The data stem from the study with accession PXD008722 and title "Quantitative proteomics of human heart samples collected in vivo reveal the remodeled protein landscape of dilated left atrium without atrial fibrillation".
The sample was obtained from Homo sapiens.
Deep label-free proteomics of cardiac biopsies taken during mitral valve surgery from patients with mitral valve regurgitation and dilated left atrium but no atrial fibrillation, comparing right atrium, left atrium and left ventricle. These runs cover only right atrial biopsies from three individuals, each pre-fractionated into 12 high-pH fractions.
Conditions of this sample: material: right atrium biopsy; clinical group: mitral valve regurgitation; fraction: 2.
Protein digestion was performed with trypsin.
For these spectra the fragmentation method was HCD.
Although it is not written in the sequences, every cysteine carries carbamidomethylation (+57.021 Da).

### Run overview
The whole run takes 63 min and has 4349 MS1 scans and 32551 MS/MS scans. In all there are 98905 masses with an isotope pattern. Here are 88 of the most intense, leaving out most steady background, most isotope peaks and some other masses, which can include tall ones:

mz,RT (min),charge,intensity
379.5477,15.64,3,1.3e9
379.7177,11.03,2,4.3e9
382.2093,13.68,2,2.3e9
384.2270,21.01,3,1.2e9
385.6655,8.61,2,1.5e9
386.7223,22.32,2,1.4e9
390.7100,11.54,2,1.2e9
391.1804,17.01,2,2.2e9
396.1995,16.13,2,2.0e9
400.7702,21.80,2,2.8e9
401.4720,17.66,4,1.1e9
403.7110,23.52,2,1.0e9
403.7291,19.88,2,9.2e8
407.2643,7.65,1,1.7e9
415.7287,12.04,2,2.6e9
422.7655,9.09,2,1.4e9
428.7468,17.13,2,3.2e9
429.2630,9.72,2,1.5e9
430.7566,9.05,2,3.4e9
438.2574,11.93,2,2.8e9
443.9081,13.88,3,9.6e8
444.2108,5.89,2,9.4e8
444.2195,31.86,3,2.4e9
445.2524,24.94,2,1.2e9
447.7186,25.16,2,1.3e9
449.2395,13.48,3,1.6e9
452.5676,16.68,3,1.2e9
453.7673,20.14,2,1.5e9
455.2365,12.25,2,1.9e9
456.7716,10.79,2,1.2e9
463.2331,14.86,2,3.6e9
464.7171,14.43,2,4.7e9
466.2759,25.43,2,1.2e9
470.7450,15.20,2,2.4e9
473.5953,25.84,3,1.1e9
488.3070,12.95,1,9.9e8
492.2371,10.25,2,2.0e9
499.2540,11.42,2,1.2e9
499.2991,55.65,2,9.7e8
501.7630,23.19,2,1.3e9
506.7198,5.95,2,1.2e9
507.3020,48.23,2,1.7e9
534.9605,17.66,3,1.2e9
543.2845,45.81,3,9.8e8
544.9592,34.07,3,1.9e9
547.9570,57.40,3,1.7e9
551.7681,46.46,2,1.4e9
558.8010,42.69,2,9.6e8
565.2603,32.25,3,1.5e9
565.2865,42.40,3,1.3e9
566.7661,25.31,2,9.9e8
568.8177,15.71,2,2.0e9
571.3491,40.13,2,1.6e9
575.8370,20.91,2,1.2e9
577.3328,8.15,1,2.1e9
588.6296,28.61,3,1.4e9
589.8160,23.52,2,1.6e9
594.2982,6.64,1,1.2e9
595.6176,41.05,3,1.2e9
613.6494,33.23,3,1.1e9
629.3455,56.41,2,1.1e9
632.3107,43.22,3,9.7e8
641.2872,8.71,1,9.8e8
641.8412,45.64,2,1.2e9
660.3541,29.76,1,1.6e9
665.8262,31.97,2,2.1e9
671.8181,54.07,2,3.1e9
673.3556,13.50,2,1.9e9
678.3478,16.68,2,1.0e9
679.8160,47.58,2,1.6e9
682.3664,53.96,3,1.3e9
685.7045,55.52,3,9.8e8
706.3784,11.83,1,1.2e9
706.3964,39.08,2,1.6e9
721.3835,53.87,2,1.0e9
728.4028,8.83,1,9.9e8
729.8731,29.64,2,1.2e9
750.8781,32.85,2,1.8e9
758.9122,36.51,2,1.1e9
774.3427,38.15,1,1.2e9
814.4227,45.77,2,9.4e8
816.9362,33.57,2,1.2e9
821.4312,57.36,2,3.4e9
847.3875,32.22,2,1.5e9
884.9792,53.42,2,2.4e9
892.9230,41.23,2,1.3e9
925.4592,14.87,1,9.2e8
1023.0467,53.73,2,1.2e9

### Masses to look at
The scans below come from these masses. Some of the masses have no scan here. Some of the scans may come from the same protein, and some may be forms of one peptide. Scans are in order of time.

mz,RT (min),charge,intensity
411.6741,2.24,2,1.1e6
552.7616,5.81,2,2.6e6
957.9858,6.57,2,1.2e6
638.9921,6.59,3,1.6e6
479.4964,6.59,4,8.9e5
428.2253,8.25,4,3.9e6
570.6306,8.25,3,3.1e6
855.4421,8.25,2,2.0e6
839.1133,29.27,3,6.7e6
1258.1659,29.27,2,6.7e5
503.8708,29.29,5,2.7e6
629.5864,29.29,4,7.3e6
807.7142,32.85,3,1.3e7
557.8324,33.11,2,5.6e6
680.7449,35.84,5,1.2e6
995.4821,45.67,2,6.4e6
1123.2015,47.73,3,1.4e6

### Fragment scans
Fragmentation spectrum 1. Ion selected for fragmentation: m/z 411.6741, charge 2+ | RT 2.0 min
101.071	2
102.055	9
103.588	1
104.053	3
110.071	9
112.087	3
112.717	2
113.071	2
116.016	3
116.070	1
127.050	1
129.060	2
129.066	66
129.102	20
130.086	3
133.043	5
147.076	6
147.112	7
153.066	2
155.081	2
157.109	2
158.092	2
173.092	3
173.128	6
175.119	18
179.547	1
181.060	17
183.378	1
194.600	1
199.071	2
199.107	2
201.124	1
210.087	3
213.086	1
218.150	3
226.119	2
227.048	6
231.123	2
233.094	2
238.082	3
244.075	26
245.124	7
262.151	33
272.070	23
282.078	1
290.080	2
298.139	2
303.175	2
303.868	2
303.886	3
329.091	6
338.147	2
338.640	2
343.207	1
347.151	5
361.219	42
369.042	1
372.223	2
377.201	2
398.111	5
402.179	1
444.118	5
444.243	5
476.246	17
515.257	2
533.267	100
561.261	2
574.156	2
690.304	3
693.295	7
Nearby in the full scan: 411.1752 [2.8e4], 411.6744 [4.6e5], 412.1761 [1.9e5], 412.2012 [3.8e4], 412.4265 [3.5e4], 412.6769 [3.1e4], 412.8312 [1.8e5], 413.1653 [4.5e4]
Peptide call: ECGDVSR, probability 0.99
From: Transcription elongation factor A protein-like 3 (TCEAL3, Q969E4) (or a close relative)
Fragment ions: 175.119 = y1+ | 262.151 = y2+ | 361.219 = y3+ | 476.246 = y4+ | 533.267 = y5+ | 693.295 = y6+ | 347.151 = y6++ | 290.080 = b2+ | 157.109 = y1-H2O+ | 158.092 = y1-NH3+ | 245.124 = y2-NH3+ | 343.207 = y3-H2O+ | 515.257 = y5-H2O+ | 338.147 = y6-H2O++ | 338.640 = y6-NH3++ | 272.070 = b2-H2O+ | 329.091 = b3-H2O+ | 444.118 = b4-H2O+ | 102.055 = a1+ | 112.087 = R-NH3 immonium | 133.043 = C(cam) immonium

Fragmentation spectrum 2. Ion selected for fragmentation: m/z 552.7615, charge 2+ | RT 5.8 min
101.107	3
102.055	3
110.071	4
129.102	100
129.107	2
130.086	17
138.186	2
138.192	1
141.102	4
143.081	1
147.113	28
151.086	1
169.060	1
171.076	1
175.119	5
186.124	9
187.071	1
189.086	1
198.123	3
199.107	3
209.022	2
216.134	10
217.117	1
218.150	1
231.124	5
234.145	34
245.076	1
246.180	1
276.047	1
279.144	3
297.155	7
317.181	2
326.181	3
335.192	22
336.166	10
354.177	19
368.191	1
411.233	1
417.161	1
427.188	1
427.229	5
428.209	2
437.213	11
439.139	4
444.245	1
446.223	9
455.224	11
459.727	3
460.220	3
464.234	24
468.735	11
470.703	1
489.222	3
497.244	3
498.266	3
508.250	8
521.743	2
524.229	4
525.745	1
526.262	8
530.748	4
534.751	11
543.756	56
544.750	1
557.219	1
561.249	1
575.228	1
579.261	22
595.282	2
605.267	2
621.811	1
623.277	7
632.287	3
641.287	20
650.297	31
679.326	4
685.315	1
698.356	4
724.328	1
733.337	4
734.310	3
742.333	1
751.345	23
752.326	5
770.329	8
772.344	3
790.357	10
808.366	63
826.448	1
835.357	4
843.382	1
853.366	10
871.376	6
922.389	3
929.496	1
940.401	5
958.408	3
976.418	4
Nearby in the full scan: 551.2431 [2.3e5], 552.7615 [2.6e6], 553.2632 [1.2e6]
Peptide call: [-17.0265]-QGKGTADETSK, probability 0.99
From: AP-2 complex subunit mu (AP2M1, Q96CW1)
Fragment ions: 147.113 = y1+ | 234.145 = y2+ | 335.192 = y3+ | 464.234 = y4+ | 579.261 = y5+ | 650.297 = y6+ | 751.345 = y7+ | 808.366 = y8+ | 468.735 = y9++ | 497.244 = y10++ | 169.060 = b2+ | 297.155 = b3+ | 354.177 = b4+ | 455.224 = b5+ | 526.262 = b6+ | 641.287 = b7+ | 770.329 = b8+ | 871.376 = b9+ | 958.408 = b10+ | 129.102 = y1-H2O+ | 130.086 = y1-NH3+ | 216.134 = y2-H2O+ | 217.117 = y2-NH3+ | 317.181 = y3-H2O+ | 446.223 = y4-H2O+ | 561.249 = y5-H2O+ | 632.287 = y6-H2O+ | 733.337 = y7-H2O+ | 790.357 = y8-H2O+ | 459.727 = y9-H2O++ | 460.220 = y9-NH3++ | 279.144 = b3-H2O+ | 336.166 = b4-H2O+ | 437.213 = b5-H2O+ | 508.250 = b6-H2O+ | 623.277 = b7-H2O+ | 752.326 = b8-H2O+ | 853.366 = b9-H2O+ | 427.188 = b9-H2O++ | 940.401 = b10-H2O+ | 470.703 = b10-H2O++ | 326.181 = a4+ | 427.229 = a5+ | 498.266 = a6+ | 742.333 = a8+ | 843.382 = a9+ | 543.756 = precursor-H2O++ | 171.076 = internal TS-H2O | 186.124 = internal GK | 187.071 = internal AD | 189.086 = internal TS | 245.076 = internal DE | 417.161 = internal TADE | 101.107 = K immonium | 102.055 = E immonium

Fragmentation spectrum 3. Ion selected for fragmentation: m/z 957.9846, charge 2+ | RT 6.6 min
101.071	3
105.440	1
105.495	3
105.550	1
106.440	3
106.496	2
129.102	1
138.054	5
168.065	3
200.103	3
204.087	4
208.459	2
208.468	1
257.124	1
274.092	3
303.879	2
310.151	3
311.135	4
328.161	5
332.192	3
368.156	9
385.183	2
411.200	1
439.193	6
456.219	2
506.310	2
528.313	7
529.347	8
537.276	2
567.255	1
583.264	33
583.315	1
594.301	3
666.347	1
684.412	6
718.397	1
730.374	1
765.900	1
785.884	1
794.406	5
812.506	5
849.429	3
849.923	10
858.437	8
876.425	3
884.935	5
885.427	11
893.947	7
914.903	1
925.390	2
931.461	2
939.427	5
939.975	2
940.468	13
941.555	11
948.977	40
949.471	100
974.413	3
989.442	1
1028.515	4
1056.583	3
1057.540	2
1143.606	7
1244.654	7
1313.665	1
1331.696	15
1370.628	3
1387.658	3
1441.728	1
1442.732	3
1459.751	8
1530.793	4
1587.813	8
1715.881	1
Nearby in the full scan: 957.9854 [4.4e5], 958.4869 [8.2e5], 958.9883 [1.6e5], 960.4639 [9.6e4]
Peptide call: QAQGAQSTSDEKRPVGQK, probability 0.99
From: Phosphatidylinositol 4-phosphate 5-kinase type-1 gamma (PIP5K1C, O60331)
Fragment ions: 332.192 = y3+ | 528.313 = y5+ | 684.412 = y6+ | 812.506 = y7+ | 941.555 = y8+ | 1056.583 = y9+ | 1143.606 = y10+ | 1244.654 = y11+ | 1331.696 = y12+ | 666.347 = y12++ | 1459.751 = y13+ | 730.374 = y13++ | 1530.793 = y14+ | 765.900 = y14++ | 1587.813 = y15+ | 794.406 = y15++ | 1715.881 = y16+ | 858.437 = y16++ | 893.947 = y17++ | 200.103 = b2+ | 328.161 = b3+ | 385.183 = b4+ | 456.219 = b5+ | 974.413 = b10+ | 1387.658 = b13+ | 884.935 = b17++ | 129.102 = y1-H2O+ | 1313.665 = y12-H2O+ | 1441.728 = y13-H2O+ | 1442.732 = y13-NH3+ | 785.884 = y15-NH3++ | 849.429 = y16-H2O++ | 849.923 = y16-NH3++ | 885.427 = y17-NH3++ | 310.151 = b3-H2O+ | 311.135 = b3-NH3+ | 368.156 = b4-NH3+ | 439.193 = b5-NH3+ | 567.255 = b6-NH3+ | 1370.628 = b13-NH3+ | 876.425 = b17-NH3++ | 101.071 = a1+ | 948.977 = precursor-H2O++ | 949.471 = precursor-NH3++ | 257.124 = internal AQG

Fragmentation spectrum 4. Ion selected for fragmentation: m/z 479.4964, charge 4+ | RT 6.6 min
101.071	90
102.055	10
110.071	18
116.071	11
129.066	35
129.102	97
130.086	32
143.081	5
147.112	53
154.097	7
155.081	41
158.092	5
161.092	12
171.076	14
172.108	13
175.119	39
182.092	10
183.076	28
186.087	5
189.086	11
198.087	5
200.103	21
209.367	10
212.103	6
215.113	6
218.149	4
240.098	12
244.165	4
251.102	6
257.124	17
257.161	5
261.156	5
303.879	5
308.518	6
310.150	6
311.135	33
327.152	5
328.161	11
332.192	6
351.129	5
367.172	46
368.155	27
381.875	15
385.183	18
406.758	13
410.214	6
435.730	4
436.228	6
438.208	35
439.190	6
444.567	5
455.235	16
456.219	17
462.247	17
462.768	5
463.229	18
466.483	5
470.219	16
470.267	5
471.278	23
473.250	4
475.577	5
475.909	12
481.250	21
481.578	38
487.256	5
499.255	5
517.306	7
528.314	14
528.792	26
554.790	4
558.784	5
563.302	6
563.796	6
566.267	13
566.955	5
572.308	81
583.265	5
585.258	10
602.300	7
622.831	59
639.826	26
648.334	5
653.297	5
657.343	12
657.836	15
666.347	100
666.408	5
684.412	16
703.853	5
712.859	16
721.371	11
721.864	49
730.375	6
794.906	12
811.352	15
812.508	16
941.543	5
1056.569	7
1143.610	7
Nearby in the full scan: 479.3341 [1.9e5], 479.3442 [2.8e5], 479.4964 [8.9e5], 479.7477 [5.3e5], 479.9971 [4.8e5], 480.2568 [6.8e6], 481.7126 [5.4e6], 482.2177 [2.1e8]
Same neutral mass as scan 3, in a different charge state and at about the same time. Recurring here: that scan's y5+, y6+, y7+, y8+, y9+, y10+, y12++ and y13++.
Peptide call: QAQGAQSTSDEKRPVGQK, probability 0.99
From: Phosphatidylinositol 4-phosphate 5-kinase type-1 gamma (PIP5K1C, O60331)
Fragment ions: 147.112 = y1+ | 332.192 = y3+ | 528.314 = y5+ | 684.412 = y6+ | 812.508 = y7+ | 406.758 = y7++ | 941.543 = y8+ | 471.278 = y8++ | 1056.569 = y9+ | 528.792 = y9++ | 1143.610 = y10+ | 572.308 = y10++ | 381.875 = y10+++ | 622.831 = y11++ | 666.347 = y12++ | 444.567 = y12+++ | 730.375 = y13++ | 487.256 = y13+++ | 200.103 = b2+ | 328.161 = b3+ | 385.183 = b4+ | 456.219 = b5+ | 129.102 = y1-H2O+ | 130.086 = y1-NH3+ | 257.161 = y2-H2O+ | 462.768 = y8-NH3++ | 563.302 = y10-H2O++ | 563.796 = y10-NH3++ | 657.343 = y12-H2O++ | 657.836 = y12-NH3++ | 721.371 = y13-H2O++ | 721.864 = y13-NH3++ | 182.092 = b2-H2O+ | 183.076 = b2-NH3+ | 310.150 = b3-H2O+ | 311.135 = b3-NH3+ | 367.172 = b4-H2O+ | 368.155 = b4-NH3+ | 438.208 = b5-H2O+ | 439.190 = b5-NH3+ | 566.267 = b6-H2O+ | 653.297 = b7-H2O+ | 101.071 = a1+ | 172.108 = a2+ | 129.066 = internal GA | 158.092 = internal QG-CO | 161.092 = internal ST-CO | 171.076 = internal ST-H2O | 186.087 = internal QG | 189.086 = internal ST | 257.124 = internal AQG | 102.055 = E immonium

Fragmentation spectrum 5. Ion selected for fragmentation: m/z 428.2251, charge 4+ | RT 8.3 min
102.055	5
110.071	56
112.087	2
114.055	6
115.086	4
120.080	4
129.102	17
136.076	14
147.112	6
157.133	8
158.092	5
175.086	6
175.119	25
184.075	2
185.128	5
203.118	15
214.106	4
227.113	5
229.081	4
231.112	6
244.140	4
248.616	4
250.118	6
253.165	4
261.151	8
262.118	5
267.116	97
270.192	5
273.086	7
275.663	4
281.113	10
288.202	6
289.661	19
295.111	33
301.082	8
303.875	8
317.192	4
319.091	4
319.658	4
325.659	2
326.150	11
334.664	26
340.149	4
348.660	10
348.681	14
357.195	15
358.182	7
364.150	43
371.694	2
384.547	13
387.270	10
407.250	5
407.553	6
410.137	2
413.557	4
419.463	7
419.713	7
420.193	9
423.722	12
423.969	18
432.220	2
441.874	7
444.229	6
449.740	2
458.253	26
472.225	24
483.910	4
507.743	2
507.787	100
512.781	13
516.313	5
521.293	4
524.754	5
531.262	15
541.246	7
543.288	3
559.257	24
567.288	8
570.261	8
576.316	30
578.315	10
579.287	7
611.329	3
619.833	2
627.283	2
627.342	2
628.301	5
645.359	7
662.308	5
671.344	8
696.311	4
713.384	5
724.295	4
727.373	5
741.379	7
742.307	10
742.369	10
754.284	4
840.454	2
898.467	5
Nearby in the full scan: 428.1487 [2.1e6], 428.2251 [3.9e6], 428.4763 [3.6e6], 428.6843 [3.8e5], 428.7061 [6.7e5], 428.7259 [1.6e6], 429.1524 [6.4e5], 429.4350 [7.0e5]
Peptide call: SRNNSHVNREEVIR, probability 0.99
From: THUMP domain-containing protein 1 (THUMPD1, Q9NXG2)
Fragment ions: 175.119 = y1+ | 288.202 = y2+ | 387.270 = y3+ | 516.313 = y4+ | 645.359 = y5+ | 458.253 = y7++ | 507.787 = y8++ | 576.316 = y9++ | 384.547 = y9+++ | 619.833 = y10++ | 413.557 = y10+++ | 244.140 = b2+ | 358.182 = b3+ | 472.225 = b4+ | 559.257 = b5+ | 696.311 = b6+ | 348.660 = b6++ | 662.308 = b11++ | 441.874 = b11+++ | 158.092 = y1-NH3+ | 270.192 = y2-H2O+ | 627.342 = y5-H2O+ | 898.467 = y7-NH3+ | 449.740 = y7-NH3++ | 227.113 = b2-NH3+ | 541.246 = b5-H2O+ | 340.149 = b6-NH3++ | 524.754 = b9-NH3++ | 444.229 = a4+ | 531.262 = a5+ | 423.722 = precursor-H2O++++ | 423.969 = precursor-NH3++++ | 102.055 = E immonium | 110.071 = H immonium | 112.087 = R-NH3 immonium

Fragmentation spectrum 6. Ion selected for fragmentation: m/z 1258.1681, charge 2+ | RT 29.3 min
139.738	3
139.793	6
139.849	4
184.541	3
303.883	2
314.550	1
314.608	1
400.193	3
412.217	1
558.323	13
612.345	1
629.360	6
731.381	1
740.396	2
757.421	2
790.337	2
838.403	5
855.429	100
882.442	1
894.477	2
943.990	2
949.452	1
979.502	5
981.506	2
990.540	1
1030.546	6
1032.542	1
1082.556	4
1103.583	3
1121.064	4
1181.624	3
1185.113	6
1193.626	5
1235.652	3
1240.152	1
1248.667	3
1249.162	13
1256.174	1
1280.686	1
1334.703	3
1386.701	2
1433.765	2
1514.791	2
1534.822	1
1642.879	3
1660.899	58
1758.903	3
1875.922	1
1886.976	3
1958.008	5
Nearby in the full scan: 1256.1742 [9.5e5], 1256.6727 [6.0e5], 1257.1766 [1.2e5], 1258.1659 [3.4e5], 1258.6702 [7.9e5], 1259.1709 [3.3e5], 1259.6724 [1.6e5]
Peptide call: NILDRQDPPSVVVTSHQAPGEKK, probability 0.99
From: Zinc-alpha-2-glycoprotein (AZGP1, P25311)
Fragment ions: 558.323 = y5+ | 629.360 = y6+ | 757.421 = y7+ | 894.477 = y8+ | 981.506 = y9+ | 1082.556 = y10+ | 1181.624 = y11+ | 1280.686 = y12+ | 1660.899 = y16+ | 1030.546 = y19++ | 612.345 = b5+ | 740.396 = b6+ | 855.429 = b7+ | 1334.703 = b12+ | 1433.765 = b13+ | 1534.822 = b14+ | 1758.903 = b16+ | 1886.976 = b17+ | 943.990 = b17++ | 1958.008 = b18+ | 979.502 = b18++ | 1121.064 = b21++ | 1185.113 = b22++ | 1642.879 = y16-H2O+ | 838.403 = b7-NH3+ | 1249.162 = precursor-H2O++ | 400.193 = internal DRQ | 412.217 = internal PGEK

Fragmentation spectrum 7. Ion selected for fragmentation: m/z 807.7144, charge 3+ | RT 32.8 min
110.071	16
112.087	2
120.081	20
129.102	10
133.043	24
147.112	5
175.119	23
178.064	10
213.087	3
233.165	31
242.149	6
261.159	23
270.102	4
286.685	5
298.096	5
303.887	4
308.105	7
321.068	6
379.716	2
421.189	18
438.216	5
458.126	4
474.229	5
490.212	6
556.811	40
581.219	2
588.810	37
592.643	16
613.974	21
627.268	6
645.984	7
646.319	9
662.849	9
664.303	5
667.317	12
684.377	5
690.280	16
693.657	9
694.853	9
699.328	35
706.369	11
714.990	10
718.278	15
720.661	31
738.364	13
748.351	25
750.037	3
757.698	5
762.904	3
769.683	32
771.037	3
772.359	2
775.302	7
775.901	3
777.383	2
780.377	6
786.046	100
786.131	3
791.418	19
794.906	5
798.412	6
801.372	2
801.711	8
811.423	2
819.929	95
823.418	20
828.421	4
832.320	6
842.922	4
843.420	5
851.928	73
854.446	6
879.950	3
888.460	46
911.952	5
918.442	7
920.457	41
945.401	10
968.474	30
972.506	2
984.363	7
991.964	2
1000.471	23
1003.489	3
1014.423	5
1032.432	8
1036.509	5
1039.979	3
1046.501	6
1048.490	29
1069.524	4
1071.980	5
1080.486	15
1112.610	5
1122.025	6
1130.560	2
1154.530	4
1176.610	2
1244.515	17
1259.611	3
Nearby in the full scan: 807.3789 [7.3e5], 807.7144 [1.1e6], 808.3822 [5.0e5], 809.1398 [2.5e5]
Peptide call: unidentified

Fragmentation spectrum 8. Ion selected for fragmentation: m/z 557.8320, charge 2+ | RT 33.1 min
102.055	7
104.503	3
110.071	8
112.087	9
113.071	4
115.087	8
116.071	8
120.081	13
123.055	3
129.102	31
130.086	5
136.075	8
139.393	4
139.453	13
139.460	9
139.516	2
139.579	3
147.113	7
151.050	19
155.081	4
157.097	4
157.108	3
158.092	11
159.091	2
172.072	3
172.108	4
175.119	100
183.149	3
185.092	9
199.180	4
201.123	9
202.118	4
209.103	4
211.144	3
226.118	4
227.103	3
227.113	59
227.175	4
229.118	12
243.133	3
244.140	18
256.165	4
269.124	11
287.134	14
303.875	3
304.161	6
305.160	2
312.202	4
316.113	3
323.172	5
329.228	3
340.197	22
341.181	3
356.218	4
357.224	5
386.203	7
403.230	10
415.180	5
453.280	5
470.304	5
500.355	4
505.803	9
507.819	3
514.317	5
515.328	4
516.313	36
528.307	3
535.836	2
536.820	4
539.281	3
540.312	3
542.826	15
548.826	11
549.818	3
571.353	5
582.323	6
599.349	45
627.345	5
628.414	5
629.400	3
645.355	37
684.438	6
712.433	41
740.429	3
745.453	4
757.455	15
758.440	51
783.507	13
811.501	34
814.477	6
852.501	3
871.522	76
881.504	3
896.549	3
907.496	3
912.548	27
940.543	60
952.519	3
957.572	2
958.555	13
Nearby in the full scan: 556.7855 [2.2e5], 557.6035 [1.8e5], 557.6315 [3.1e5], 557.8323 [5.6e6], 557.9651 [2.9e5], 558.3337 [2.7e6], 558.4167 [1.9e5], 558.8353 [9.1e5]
Peptide call: SRLLEIVER, probability 0.99
From: Twinfilin-1 (TWF1, Q12792)
Fragment ions: 175.119 = y1+ | 304.161 = y2+ | 403.230 = y3+ | 516.313 = y4+ | 645.355 = y5+ | 758.440 = y6+ | 871.522 = y7+ | 514.317 = y8++ | 244.140 = b2+ | 357.224 = b3+ | 470.304 = b4+ | 599.349 = b5+ | 712.433 = b6+ | 811.501 = b7+ | 940.543 = b8+ | 157.108 = y1-H2O+ | 158.092 = y1-NH3+ | 287.134 = y2-NH3+ | 386.203 = y3-NH3+ | 627.345 = y5-H2O+ | 740.429 = y6-H2O+ | 505.803 = y8-NH3++ | 227.113 = b2-NH3+ | 340.197 = b3-NH3+ | 453.280 = b4-NH3+ | 582.323 = b5-NH3+ | 329.228 = a3+ | 571.353 = a5+ | 684.438 = a6+ | 783.507 = a7+ | 912.548 = a8+ | 548.826 = precursor-H2O++ | 199.180 = internal LL-CO | 201.123 = internal VE-CO | 227.175 = internal LL | 229.118 = internal VE | 243.133 = internal LE | 356.218 = internal LLE | 102.055 = E immonium | 112.087 = R-NH3 immonium

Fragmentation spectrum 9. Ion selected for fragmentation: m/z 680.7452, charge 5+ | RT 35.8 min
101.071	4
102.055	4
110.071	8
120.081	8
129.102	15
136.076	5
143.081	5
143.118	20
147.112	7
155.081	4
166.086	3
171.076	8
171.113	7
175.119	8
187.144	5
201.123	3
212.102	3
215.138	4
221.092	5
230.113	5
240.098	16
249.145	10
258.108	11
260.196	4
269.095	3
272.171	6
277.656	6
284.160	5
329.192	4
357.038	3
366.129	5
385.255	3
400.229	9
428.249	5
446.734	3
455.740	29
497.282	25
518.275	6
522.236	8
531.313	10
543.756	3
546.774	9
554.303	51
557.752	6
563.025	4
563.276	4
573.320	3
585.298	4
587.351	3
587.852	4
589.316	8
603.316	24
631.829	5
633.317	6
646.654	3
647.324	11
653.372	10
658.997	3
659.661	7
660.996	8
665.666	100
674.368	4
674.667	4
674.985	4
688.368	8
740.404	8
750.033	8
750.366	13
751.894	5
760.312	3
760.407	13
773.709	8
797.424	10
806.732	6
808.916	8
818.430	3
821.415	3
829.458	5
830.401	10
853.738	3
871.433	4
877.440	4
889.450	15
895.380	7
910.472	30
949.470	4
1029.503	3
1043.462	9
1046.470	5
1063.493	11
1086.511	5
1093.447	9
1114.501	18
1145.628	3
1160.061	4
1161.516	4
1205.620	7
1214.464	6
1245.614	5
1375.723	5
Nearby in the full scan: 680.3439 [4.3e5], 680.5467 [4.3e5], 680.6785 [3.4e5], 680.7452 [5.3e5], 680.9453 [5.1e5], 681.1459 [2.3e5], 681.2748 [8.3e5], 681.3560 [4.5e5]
Peptide call: no peptide assigned

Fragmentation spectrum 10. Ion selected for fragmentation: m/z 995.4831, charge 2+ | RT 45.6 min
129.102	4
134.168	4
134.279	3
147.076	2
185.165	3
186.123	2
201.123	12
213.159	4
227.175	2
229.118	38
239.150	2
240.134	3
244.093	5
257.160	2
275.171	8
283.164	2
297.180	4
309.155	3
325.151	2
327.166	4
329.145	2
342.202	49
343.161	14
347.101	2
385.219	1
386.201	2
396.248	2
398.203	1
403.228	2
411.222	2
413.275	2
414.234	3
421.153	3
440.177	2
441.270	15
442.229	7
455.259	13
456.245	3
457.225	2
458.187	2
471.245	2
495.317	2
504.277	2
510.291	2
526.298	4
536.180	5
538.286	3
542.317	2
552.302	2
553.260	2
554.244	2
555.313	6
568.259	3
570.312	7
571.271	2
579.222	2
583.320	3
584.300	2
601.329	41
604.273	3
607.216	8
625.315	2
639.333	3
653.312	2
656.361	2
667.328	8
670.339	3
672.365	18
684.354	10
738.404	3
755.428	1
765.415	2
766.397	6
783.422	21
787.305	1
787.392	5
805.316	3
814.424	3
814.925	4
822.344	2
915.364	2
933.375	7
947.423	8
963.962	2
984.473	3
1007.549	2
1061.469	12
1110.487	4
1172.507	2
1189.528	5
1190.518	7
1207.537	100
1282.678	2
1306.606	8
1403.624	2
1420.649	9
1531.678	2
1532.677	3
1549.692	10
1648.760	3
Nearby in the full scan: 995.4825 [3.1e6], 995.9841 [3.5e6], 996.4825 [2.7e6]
Peptide call: DLLVENVPYCDAPTQKQ, probability 0.99
From: Complex III assembly factor LYRM7 (LYRM7, Q5U5X0)
Fragment ions: 147.076 = y1+ | 275.171 = y2+ | 403.228 = y3+ | 504.277 = y4+ | 601.329 = y5+ | 672.365 = y6+ | 787.392 = y7+ | 947.423 = y8+ | 1110.487 = y9+ | 1207.537 = y10+ | 604.273 = y10++ | 1306.606 = y11+ | 1420.649 = y12+ | 1549.692 = y13+ | 1648.760 = y14+ | 229.118 = b2+ | 342.202 = b3+ | 441.270 = b4+ | 570.312 = b5+ | 684.354 = b6+ | 783.422 = b7+ | 257.160 = y2-H2O+ | 385.219 = y3-H2O+ | 386.201 = y3-NH3+ | 583.320 = y5-H2O+ | 584.300 = y5-NH3+ | 1189.528 = y10-H2O+ | 1190.518 = y10-NH3+ | 1403.624 = y12-NH3+ | 1531.678 = y13-H2O+ | 1532.677 = y13-NH3+ | 552.302 = b5-H2O+ | 667.328 = b6-NH3+ | 765.415 = b7-H2O+ | 766.397 = b7-NH3+ | 201.123 = a2+ | 413.275 = a4+ | 542.317 = a5+ | 656.361 = a6+ | 755.428 = a7+ | 185.165 = internal LV-CO | 213.159 = internal LV | 227.175 = internal LL | 244.093 = internal EN | 309.155 = internal PTQ-H2O | 325.151 = internal VEN-H2O | 327.166 = internal PTQ | 343.161 = internal VEN | 347.101 = internal CDA | 398.203 = internal APTQ | 421.153 = internal PYC | 442.229 = internal VENV | 455.259 = internal PTQK | 456.245 = internal LVEN | 536.180 = internal PYCD | 607.216 = internal PYCDA

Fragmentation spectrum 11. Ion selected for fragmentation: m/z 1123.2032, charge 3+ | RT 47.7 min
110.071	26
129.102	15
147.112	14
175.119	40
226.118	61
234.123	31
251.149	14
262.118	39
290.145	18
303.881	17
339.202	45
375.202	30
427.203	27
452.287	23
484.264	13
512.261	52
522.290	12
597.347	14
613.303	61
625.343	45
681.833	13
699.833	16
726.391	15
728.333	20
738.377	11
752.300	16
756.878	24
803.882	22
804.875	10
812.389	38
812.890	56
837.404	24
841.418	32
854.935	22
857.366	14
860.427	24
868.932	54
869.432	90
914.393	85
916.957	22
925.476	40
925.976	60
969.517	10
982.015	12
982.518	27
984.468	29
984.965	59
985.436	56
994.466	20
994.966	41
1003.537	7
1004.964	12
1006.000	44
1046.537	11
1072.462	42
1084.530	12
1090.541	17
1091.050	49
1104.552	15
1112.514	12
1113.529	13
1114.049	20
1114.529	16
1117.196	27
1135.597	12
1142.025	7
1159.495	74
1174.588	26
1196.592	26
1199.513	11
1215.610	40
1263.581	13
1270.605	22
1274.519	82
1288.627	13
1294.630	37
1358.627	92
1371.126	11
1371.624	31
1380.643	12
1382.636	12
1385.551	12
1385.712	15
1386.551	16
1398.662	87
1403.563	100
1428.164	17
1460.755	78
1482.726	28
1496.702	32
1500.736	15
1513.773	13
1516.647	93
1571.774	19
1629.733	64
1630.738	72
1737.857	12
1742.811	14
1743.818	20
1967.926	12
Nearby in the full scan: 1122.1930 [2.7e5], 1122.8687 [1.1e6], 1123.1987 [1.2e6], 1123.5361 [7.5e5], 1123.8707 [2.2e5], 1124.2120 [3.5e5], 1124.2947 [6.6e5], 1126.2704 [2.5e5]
Peptide call: NFLHLTDKDGEQPQILLEDSSAGEDSVHDR picked at isotope +2, probability 0.99
From: Ubiquitin carboxyl-terminal hydrolase 47 (USP47, Q96K76)
Fragment ions: 175.119 = y1+ | 290.145 = y2+ | 427.203 = y3+ | 613.303 = y5+ | 728.333 = y6+ | 857.366 = y7+ | 914.393 = y8+ | 985.436 = y9+ | 1072.462 = y10+ | 1159.495 = y11+ | 1274.519 = y12+ | 1403.563 = y13+ | 1516.647 = y14+ | 1629.733 = y15+ | 1742.811 = y16+ | 1967.926 = y18+ | 984.468 = y18++ | 1371.126 = y25++ | 262.118 = b2+ | 375.202 = b3+ | 512.261 = b4+ | 625.343 = b5+ | 726.391 = b6+ | 841.418 = b7+ | 969.517 = b8+ | 1084.530 = b9+ | 1270.605 = b11+ | 1398.662 = b12+ | 699.833 = b12++ | 812.389 = b14++ | 868.932 = b15++ | 925.476 = b16++ | 982.015 = b17++ | 1046.537 = b18++ | 1385.551 = y13-H2O+ | 1380.643 = b12-H2O+ | 803.882 = b14-NH3++ | 916.957 = b16-NH3++ | 234.123 = a2+ | 484.264 = a4+ | 597.347 = a5+ | 226.118 = internal QP | 251.149 = internal LH | 339.202 = internal PQI | 452.287 = internal PQIL | 110.071 = H immonium | 812.890 = b14++ M+1 | 869.432 = b15++ M+1 | 925.976 = b16++ M+1 | 982.518 = b17++ M+1 | 984.965 = y18++ M+1 | 1371.624 = y25++ M+1 | 1386.551 = y13-H2O+ M+1 | 1630.738 = y15+ M+1 | 1743.818 = y16+ M+1

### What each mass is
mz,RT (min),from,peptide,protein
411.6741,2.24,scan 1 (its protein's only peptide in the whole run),ECGDVSR,TCEAL3 (or a close relative) (rests on one peptide)
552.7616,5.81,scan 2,[-17.0265]-QGKGTADETSK,AP2M1
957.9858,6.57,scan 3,QAQGAQSTSDEKRPVGQK,PIP5K1C
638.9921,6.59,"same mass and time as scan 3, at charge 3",QAQGAQSTSDEKRPVGQK,PIP5K1C
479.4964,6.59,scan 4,QAQGAQSTSDEKRPVGQK,PIP5K1C
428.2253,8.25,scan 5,SRNNSHVNREEVIR,THUMPD1
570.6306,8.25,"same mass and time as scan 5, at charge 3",SRNNSHVNREEVIR,THUMPD1
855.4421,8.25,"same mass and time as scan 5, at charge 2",SRNNSHVNREEVIR,THUMPD1
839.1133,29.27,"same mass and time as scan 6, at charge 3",NILDRQDPPSVVVTSHQAPGEKK,AZGP1
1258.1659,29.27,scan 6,NILDRQDPPSVVVTSHQAPGEKK,AZGP1
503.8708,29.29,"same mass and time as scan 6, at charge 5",NILDRQDPPSVVVTSHQAPGEKK,AZGP1
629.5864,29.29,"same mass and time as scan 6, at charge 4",NILDRQDPPSVVVTSHQAPGEKK,AZGP1
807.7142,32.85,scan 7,unlabelled,-
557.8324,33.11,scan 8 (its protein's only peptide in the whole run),SRLLEIVER,TWF1 (rests on one peptide)
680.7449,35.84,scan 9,unlabelled,-
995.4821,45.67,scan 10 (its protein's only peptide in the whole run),DLLVENVPYCDAPTQKQ,LYRM7 (rests on one peptide)
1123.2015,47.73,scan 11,NFLHLTDKDGEQPQILLEDSSAGEDSVHDR picked at isotope +2,USP47